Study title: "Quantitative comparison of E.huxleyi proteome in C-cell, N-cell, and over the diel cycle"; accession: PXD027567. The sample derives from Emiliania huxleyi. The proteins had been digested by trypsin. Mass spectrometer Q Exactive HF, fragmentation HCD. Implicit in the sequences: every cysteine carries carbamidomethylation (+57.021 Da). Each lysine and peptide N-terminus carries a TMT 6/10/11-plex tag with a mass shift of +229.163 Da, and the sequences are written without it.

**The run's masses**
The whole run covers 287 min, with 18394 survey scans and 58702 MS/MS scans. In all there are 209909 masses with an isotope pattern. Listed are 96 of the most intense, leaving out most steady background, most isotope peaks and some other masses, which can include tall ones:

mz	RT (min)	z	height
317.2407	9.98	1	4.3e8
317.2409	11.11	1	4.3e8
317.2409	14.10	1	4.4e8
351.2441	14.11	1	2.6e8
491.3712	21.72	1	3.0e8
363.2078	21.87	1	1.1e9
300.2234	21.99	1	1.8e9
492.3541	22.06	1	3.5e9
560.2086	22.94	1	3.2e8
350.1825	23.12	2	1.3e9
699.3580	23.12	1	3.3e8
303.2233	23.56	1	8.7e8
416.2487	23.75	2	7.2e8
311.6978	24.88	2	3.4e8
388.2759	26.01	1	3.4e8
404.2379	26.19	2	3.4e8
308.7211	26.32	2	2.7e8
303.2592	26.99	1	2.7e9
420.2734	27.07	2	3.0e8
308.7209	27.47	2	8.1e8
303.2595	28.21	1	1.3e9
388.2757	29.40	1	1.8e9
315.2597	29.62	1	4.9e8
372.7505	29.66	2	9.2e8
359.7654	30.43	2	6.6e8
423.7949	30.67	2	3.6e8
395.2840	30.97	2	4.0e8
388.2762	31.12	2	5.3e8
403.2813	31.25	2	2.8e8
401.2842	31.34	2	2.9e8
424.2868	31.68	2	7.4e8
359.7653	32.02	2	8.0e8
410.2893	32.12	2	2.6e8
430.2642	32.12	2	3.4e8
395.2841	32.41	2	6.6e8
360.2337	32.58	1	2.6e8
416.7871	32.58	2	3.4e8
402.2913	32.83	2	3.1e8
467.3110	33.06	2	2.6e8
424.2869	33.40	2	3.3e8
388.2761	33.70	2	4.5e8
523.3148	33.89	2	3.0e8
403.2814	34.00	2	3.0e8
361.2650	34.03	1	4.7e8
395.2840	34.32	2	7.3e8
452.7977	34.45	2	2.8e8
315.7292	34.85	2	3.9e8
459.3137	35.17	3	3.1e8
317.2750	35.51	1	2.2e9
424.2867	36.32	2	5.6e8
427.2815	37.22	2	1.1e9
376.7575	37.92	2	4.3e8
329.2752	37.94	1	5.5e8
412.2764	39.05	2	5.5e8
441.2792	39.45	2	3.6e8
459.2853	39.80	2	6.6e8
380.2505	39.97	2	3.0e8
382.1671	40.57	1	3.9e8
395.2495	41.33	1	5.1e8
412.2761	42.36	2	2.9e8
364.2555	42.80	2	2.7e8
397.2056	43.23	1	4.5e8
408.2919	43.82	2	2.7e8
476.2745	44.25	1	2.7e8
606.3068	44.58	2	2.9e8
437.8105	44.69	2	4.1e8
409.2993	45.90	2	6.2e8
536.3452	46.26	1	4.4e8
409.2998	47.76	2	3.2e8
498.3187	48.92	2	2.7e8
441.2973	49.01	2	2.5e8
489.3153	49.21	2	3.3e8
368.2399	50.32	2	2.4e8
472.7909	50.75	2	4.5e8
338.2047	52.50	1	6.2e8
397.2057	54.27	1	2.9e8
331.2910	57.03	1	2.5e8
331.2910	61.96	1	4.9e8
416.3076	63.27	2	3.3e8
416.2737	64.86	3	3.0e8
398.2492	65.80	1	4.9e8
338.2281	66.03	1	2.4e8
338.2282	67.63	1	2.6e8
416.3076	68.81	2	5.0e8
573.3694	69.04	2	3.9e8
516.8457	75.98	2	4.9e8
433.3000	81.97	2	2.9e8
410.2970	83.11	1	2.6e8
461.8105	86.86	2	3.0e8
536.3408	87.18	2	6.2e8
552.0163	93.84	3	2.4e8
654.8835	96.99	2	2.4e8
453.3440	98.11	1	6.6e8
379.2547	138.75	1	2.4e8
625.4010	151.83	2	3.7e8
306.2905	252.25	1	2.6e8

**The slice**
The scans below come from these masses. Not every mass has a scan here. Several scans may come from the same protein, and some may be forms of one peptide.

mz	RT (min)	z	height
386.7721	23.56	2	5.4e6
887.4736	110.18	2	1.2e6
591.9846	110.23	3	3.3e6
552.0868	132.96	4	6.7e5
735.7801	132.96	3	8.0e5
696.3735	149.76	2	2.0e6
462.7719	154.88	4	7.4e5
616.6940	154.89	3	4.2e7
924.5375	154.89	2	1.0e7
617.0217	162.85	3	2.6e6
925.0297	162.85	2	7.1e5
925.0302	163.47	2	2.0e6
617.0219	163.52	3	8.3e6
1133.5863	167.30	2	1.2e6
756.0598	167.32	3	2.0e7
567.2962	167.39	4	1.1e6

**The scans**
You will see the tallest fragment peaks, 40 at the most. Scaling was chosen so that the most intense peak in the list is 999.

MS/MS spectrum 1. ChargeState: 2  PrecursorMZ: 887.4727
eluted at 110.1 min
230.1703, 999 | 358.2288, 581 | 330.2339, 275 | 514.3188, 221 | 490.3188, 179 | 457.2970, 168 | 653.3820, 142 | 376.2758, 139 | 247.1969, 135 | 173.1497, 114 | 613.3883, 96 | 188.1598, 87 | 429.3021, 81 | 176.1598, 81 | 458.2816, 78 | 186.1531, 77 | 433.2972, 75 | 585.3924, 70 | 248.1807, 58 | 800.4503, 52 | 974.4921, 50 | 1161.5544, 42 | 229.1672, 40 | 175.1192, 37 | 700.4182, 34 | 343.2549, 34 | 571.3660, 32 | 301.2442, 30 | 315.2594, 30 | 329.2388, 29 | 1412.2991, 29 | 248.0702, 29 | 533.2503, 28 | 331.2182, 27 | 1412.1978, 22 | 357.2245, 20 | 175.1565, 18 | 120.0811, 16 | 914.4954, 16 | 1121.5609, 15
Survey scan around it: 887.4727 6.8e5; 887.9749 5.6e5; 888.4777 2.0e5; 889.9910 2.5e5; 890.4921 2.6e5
Top hit: QVGVSCNFYGGK
Confidence in the match: 99%
Fragment ions: 120.08 -> Imm-F, 230.17 -> intact tag, 248.07 -> int. SC, 330.23 -> a1, 358.23 -> b1, 376.28 -> y1, 429.30 -> a2, 433.30 -> y2, 457.30 -> b2, 490.32 -> y3, 514.32 -> b3, 585.39 -> a4, 613.39 -> b4, 653.38 -> y4, 700.42 -> b5, 800.45 -> y5, 914.50 -> y6, 974.49 -> b7, 1121.56 -> b8, 1161.55 -> y8

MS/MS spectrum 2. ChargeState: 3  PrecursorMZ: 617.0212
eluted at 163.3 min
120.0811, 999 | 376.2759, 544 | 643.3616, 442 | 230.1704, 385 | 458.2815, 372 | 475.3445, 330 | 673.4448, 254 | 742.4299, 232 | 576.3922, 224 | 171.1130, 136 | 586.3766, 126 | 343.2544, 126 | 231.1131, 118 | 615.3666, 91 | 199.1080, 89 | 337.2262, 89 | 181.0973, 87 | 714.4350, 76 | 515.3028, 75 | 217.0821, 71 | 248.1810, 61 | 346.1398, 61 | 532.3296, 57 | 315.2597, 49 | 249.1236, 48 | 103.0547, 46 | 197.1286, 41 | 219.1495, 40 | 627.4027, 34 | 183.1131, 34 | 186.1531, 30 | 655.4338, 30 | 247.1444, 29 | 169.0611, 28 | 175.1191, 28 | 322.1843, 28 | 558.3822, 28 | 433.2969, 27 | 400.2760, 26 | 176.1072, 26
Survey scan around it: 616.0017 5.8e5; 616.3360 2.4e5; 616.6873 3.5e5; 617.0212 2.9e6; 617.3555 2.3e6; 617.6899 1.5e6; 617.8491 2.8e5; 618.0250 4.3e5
Top hit: LN(deam)GQVFTDAPTVK
Confidence in the match: 99%
Fragment ions: 120.08 -> Imm-F, 171.11 -> int. PT-CO, 181.10 -> int. PT-H2O, 199.11 -> int. PT, 217.08 -> int. TD, 219.15 -> int. VF-CO, 230.17 -> intact tag, 231.11 -> int. FT-H2O, 247.14 -> int. VF, 249.12 -> int. FT, 315.26 -> a1, 337.23 -> y4++, 343.25 -> b1, 376.28 -> y1, 458.28 -> b2, 475.34 -> y2, 515.30 -> b3, 558.38 -> y3-H2O, 576.39 -> y3, 615.37 -> a4, 643.36 -> b4, 655.43 -> y4-H2O, 673.44 -> y4, 714.44 -> a5, 742.43 -> b5

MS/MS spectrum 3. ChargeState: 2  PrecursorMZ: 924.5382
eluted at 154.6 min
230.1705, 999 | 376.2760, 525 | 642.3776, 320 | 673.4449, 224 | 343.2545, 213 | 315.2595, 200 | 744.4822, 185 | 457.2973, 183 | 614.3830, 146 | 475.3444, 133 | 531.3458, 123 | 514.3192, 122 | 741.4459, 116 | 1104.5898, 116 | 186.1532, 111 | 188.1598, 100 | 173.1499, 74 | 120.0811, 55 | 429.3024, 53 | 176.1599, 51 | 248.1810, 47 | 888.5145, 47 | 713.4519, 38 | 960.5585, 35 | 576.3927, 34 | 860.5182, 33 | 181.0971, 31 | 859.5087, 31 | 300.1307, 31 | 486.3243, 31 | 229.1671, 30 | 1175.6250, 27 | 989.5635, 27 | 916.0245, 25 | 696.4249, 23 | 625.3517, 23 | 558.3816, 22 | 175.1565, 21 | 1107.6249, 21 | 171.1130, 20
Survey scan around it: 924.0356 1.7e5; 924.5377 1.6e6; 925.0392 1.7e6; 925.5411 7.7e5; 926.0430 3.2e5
Relative to scan 2, the neutral mass is about 0.98 Da lighter. Shared peaks include scan 2's b1, y1, y2, y3 and y4. Shifted by that mass: scan 2's b2 to 457.30, b3 to 514.32, b4 to 642.38, b5 to 741.45.
Top hit: LNGQVFTDAPTVK
Confidence in the match: 99%
Fragment ions: 120.08 -> Imm-F, 230.17 -> intact tag, 300.13 -> int. NGQ, 315.26 -> a1, 343.25 -> b1, 376.28 -> y1, 429.30 -> a2, 457.30 -> b2, 475.34 -> y2, 486.32 -> a3, 514.32 -> b3, 558.38 -> y3-H2O, 576.39 -> y3, 614.38 -> a4, 625.35 -> b4-NH3, 642.38 -> b4, 673.44 -> y4, 713.45 -> a5, 741.45 -> b5, 744.48 -> y5, 859.51 -> y6, 860.52 -> a6, 888.51 -> b6, 916.02 -> precursor-NH3++, 960.56 -> y7, 989.56 -> b7, 1104.59 -> b8, 1107.62 -> y8, 1175.63 -> b9

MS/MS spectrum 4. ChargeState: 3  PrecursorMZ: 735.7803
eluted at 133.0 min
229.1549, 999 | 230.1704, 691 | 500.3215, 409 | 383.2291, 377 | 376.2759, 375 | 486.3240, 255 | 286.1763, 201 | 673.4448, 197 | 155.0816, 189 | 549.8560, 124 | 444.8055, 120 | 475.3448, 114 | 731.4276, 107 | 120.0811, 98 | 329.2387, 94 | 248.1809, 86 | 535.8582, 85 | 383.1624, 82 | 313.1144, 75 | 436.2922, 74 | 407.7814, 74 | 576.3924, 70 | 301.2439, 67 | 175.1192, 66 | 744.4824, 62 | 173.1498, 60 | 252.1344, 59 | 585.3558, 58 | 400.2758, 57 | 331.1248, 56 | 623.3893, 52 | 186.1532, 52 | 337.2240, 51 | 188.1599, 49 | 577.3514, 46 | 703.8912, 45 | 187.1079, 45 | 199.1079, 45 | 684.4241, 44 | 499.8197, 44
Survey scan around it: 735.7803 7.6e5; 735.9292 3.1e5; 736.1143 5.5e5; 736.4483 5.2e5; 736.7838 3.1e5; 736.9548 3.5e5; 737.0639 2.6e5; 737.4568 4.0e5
Compared with scan 3, the neutral mass is about 357.26 Da heavier. The peaks in common include scan 3's y1, y2, y3, y4 and y5.
Top hit: KLNGQVFTDAPTVK
Confidence in the match: 99%
Fragment ions: 120.08 -> Imm-F, 230.17 -> intact tag, 337.22 -> y4++, 376.28 -> y1, 407.78 -> b3++, 436.29 -> b4++, 475.34 -> y2, 500.32 -> b5++, 549.86 -> b6++, 576.39 -> y3, 623.39 -> b7++, 673.44 -> y4, 731.43 -> b9++, 744.48 -> y5

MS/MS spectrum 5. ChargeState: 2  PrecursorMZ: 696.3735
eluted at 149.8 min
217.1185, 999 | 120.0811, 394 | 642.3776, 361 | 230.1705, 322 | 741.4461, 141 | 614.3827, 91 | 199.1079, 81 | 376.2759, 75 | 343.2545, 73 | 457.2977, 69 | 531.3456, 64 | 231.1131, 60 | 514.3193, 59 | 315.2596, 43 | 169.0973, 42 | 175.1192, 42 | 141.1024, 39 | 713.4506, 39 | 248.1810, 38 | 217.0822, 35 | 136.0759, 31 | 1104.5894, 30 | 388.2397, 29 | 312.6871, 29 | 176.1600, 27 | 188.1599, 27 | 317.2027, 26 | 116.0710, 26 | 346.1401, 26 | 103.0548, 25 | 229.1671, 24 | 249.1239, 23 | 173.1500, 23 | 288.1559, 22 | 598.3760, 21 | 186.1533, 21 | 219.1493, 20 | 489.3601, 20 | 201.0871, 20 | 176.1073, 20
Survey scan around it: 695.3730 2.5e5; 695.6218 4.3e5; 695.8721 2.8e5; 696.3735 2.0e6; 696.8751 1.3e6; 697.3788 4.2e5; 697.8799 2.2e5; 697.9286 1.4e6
Compared with scan 3, this peptide measures about 456.33 Da lighter. Shared peaks include scan 3's b1, b2, b3, b4, b5 and b8. Moved by the same mass: scan 3's y4 to 217.12 (y2 here), y5 to 288.16 (y3 here).
Top hit: LNGQVFTDAPT
Confidence in the match: 99%
Fragment ions: 120.08 -> Imm-F, 141.10 -> int. AP-CO, 169.10 -> int. AP, 199.11 -> y2-H2O, 217.08 -> int. TD, 217.12 -> y2, 230.17 -> intact tag, 231.11 -> int. FT-H2O, 249.12 -> int. FT, 288.16 -> y3, 315.26 -> a1, 343.25 -> b1, 457.30 -> b2, 514.32 -> b3, 614.38 -> a4, 642.38 -> b4, 713.45 -> a5, 741.45 -> b5, 1104.59 -> b8

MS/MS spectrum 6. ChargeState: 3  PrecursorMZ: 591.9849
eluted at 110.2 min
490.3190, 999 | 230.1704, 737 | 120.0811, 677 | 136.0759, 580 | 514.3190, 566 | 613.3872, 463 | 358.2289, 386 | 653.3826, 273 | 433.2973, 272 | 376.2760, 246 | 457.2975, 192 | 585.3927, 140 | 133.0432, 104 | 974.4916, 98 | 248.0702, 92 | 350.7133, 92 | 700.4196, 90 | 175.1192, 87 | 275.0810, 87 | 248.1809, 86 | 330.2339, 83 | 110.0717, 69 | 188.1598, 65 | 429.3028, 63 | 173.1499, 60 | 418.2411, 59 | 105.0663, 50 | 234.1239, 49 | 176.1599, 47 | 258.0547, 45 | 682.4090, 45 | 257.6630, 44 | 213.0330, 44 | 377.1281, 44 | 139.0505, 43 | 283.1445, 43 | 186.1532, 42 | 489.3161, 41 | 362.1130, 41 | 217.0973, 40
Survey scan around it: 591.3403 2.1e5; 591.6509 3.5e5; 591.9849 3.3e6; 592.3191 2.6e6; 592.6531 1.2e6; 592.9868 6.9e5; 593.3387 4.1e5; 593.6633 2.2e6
Same neutral mass as scan 1, in a different charge state and at about the same time. Shared peaks include scan 1's b3, b4, b5, b7, y1, y2, y3 and y4.
Top hit: QVGVSCNFYGGK
Confidence in the match: 99%
Fragment ions: 120.08 -> Imm-F, 133.04 -> Imm-C(cam), 136.08 -> Imm-Y, 230.17 -> intact tag, 248.07 -> int. SC, 275.08 -> int. CN, 330.23 -> a1, 358.23 -> b1, 362.11 -> int. SCN, 376.28 -> y1, 429.30 -> a2, 433.30 -> y2, 457.30 -> b2, 490.32 -> y3, 514.32 -> b3, 585.39 -> a4, 613.39 -> b4, 653.38 -> y4, 682.41 -> b5-H2O, 700.42 -> b5, 974.49 -> b7

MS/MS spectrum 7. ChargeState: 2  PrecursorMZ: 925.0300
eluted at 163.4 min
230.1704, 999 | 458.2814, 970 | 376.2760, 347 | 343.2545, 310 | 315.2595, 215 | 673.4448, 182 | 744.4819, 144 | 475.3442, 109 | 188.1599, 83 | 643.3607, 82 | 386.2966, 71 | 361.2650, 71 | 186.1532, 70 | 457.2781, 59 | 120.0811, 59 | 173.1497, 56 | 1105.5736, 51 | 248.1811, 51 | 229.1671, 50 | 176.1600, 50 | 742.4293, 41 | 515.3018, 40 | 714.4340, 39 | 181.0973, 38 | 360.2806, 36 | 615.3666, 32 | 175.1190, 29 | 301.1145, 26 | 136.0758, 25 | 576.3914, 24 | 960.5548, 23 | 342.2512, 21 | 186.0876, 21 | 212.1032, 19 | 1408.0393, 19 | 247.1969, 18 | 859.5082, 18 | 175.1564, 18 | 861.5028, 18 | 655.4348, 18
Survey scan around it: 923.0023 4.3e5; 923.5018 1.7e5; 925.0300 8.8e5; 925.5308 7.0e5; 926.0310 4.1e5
The same neutral mass as scan 2, at another charge and at about the same time. Shared peaks include that scan's b2, b3, b4, b5, y1, y2, y3 and y4.
Top hit: LN(deam)GQVFTDAPTVK
Confidence in the match: 99%
Fragment ions: 120.08 -> Imm-F, 186.09 -> int. GQ, 230.17 -> intact tag, 301.11 -> int. N(deam)GQ, 315.26 -> a1, 343.25 -> b1, 376.28 -> y1, 458.28 -> b2, 475.34 -> y2, 515.30 -> b3, 576.39 -> y3, 615.37 -> a4, 643.36 -> b4, 655.43 -> y4-H2O, 673.44 -> y4, 714.43 -> a5, 742.43 -> b5, 744.48 -> y5, 859.51 -> y6, 960.55 -> y7, 1105.57 -> b8

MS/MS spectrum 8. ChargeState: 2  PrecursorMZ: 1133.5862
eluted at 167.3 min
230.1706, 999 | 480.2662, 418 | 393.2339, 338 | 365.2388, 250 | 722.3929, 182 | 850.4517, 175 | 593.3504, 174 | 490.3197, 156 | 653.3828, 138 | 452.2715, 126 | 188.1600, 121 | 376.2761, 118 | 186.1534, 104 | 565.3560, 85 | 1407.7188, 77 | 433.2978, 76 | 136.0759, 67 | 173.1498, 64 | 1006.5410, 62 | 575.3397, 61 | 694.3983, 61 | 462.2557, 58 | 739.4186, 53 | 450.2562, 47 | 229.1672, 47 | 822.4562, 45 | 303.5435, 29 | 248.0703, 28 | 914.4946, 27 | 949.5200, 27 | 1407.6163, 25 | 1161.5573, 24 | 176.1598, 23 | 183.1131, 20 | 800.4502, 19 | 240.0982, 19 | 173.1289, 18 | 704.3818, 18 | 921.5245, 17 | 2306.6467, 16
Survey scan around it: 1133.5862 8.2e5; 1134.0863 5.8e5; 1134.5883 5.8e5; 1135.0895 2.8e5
Against scan 6, the neutral mass is about 492.22 Da heavier. Recurring here: that scan's y1, y2, y3 and y4. Moved by the same mass: that scan's b1 to 850.45 (b5 here), b2 to 949.52 (b6 here), b3 to 1006.54 (b7 here).
Top hit: YSIEQVGVSCNFYGGK
Confidence in the match: 99%
Fragment ions: 136.08 -> Imm-Y, 230.17 -> intact tag, 248.07 -> int. SC, 365.24 -> a1, 376.28 -> y1, 393.23 -> b1, 433.30 -> y2, 452.27 -> a2, 462.26 -> b2-H2O, 480.27 -> b2, 490.32 -> y3, 565.36 -> a3, 575.34 -> b3-H2O, 593.35 -> b3, 653.38 -> y4, 694.40 -> a4, 704.38 -> b4-H2O, 722.39 -> b4, 800.45 -> y5, 822.46 -> a5, 850.45 -> b5, 914.49 -> y6, 921.52 -> a6, 949.52 -> b6, 1006.54 -> b7, 1161.56 -> y8

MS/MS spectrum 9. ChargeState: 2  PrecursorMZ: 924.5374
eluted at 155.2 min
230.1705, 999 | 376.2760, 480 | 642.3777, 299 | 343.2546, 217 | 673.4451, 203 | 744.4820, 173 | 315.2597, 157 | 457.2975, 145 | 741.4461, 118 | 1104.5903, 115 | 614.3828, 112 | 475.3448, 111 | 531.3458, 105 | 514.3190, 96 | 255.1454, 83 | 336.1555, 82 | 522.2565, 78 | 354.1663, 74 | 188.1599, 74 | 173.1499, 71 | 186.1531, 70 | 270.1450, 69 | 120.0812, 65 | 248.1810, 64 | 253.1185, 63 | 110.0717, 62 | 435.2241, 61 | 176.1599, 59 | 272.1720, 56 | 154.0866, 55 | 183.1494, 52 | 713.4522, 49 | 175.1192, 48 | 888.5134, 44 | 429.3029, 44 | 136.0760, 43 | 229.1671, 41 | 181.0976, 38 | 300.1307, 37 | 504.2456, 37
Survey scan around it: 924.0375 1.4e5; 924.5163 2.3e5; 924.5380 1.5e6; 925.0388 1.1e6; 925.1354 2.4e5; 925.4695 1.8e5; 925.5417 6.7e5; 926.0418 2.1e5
The same precursor as scan 3. Shared peaks include that scan's b4, b5, b6, b8, y1, y2, y4 and y5.
Top hit: LNGQVFTDAPTVK
Confidence in the match: 99%
Fragment ions: 120.08 -> Imm-F, 230.17 -> intact tag, 270.15 -> int. APT, 300.13 -> int. NGQ, 315.26 -> a1, 343.25 -> b1, 376.28 -> y1, 429.30 -> a2, 457.30 -> b2, 475.34 -> y2, 514.32 -> b3, 614.38 -> a4, 642.38 -> b4, 673.45 -> y4, 713.45 -> a5, 741.45 -> b5, 744.48 -> y5, 888.51 -> b6, 1104.59 -> b8

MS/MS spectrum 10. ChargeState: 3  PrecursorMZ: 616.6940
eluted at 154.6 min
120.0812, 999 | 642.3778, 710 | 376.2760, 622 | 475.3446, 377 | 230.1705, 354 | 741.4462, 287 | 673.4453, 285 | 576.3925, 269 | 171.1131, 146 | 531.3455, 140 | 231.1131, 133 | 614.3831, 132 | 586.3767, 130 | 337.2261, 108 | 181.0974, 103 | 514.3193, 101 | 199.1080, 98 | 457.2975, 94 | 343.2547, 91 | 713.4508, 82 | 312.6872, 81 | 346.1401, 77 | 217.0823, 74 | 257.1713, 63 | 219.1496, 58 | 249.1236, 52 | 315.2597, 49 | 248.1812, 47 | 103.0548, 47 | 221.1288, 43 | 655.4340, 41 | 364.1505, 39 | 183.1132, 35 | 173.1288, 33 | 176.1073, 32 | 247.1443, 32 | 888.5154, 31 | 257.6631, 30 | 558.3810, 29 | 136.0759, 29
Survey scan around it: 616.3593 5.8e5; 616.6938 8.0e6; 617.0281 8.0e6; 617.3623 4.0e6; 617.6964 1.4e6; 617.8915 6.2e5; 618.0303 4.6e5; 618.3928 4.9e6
The same neutral mass as scan 9, in a different charge state. Shared peaks include that scan's b2, b3, b4, b5, b6, y1, y2 and y4.
Top hit: LNGQVFTDAPTVK
Confidence in the match: 99%
Fragment ions: 120.08 -> Imm-F, 171.11 -> int. PT-CO, 181.10 -> int. PT-H2O, 199.11 -> int. PT, 217.08 -> int. TD, 219.15 -> int. VF-CO, 221.13 -> int. FT-CO, 230.17 -> intact tag, 231.11 -> int. FT-H2O, 247.14 -> int. VF, 249.12 -> int. FT, 315.26 -> a1, 337.23 -> y4++, 343.25 -> b1, 346.14 -> int. FTD-H2O, 364.15 -> int. FTD, 376.28 -> y1, 457.30 -> b2, 475.34 -> y2, 514.32 -> b3, 558.38 -> y3-H2O, 576.39 -> y3, 614.38 -> a4, 642.38 -> b4, 655.43 -> y4-H2O, 673.45 -> y4, 713.45 -> a5, 741.45 -> b5, 888.52 -> b6

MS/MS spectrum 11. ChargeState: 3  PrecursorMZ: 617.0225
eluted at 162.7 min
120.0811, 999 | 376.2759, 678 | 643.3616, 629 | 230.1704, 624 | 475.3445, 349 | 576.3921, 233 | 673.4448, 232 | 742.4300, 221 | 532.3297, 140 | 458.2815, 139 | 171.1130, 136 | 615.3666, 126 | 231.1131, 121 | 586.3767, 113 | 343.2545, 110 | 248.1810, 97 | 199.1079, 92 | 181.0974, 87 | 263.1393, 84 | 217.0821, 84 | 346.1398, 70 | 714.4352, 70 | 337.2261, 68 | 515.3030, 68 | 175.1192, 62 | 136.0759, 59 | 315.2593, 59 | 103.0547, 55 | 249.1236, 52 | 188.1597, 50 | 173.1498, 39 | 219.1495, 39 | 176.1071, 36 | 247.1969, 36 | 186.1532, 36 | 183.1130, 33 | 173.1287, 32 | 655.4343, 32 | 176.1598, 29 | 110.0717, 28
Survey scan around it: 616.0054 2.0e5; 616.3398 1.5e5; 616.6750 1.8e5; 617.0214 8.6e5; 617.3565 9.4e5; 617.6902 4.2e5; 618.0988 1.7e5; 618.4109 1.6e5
The same neutral mass as scan 7, at another charge. The peaks in common include that scan's b2, b3, b4, b5, y1, y2, y3 and y4.
Top hit: LN(deam)GQVFTDAPTVK
Confidence in the match: 99%
Fragment ions: 120.08 -> Imm-F, 171.11 -> int. PT-CO, 181.10 -> int. PT-H2O, 199.11 -> int. PT, 217.08 -> int. TD, 230.17 -> intact tag, 231.11 -> int. FT-H2O, 249.12 -> int. FT, 315.26 -> a1, 337.23 -> y4++, 343.25 -> b1, 376.28 -> y1, 458.28 -> b2, 475.34 -> y2, 515.30 -> b3, 576.39 -> y3, 615.37 -> a4, 643.36 -> b4, 655.43 -> y4-H2O, 673.44 -> y4, 714.44 -> a5, 742.43 -> b5

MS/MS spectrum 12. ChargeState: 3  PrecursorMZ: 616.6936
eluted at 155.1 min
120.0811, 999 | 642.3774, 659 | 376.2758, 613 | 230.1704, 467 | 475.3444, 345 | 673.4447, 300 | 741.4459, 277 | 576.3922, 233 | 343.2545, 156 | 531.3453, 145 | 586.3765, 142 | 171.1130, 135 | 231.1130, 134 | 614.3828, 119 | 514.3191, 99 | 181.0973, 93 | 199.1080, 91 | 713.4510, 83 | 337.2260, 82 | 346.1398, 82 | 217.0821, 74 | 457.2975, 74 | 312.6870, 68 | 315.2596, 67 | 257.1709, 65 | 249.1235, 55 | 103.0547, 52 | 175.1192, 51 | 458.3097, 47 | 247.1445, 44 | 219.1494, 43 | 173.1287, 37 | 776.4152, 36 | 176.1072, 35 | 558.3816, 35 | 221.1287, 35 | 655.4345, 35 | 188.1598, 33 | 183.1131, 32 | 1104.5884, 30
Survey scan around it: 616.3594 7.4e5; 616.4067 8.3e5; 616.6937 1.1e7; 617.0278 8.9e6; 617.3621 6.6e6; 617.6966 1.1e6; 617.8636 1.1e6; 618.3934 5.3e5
Same precursor as scan 10. The peaks in common include scan 10's b3, b4, b5, y1, y2, y3, y4 and y4++.
Top hit: LNGQVFTDAPTVK
Confidence in the match: 99%
Fragment ions: 120.08 -> Imm-F, 171.11 -> int. PT-CO, 181.10 -> int. PT-H2O, 199.11 -> int. PT, 217.08 -> int. TD, 219.15 -> int. VF-CO, 221.13 -> int. FT-CO, 230.17 -> intact tag, 231.11 -> int. FT-H2O, 247.14 -> int. VF, 249.12 -> int. FT, 315.26 -> a1, 337.23 -> y4++, 343.25 -> b1, 376.28 -> y1, 457.30 -> b2, 475.34 -> y2, 514.32 -> b3, 558.38 -> y3-H2O, 576.39 -> y3, 614.38 -> a4, 642.38 -> b4, 655.43 -> y4-H2O, 673.44 -> y4, 713.45 -> a5, 741.45 -> b5, 1104.59 -> b8

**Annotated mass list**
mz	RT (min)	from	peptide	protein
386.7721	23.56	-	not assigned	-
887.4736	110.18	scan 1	QVGVSCNFYGGK	psbB
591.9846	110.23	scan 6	QVGVSCNFYGGK	psbB
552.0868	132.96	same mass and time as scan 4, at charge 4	KLNGQVFTDAPTVK	psbB
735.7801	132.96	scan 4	KLNGQVFTDAPTVK	psbB
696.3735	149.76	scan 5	LNGQVFTDAPT	psbB
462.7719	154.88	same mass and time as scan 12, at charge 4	LNGQVFTDAPTVK	psbB
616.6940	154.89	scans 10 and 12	LNGQVFTDAPTVK	psbB
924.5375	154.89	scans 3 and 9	LNGQVFTDAPTVK	psbB
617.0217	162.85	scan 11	LN(deam)GQVFTDAPTVK	psbB
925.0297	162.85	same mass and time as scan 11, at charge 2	LN(deam)GQVFTDAPTVK	psbB
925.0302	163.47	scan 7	LN(deam)GQVFTDAPTVK	psbB
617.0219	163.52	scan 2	LN(deam)GQVFTDAPTVK	psbB
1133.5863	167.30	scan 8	YSIEQVGVSCNFYGGK	psbB
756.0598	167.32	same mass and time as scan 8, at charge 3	YSIEQVGVSCNFYGGK	psbB
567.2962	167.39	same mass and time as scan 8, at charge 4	YSIEQVGVSCNFYGGK	psbB

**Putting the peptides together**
- Scans 1, 2, 3, 4, 5, 6, 7, 8, 9, 10, 11 and 12: 5 peptides of Photosystem II CP47 reaction center protein (psbB, Q4G3C5). These scans cover residues 390-418 of its 509 residues.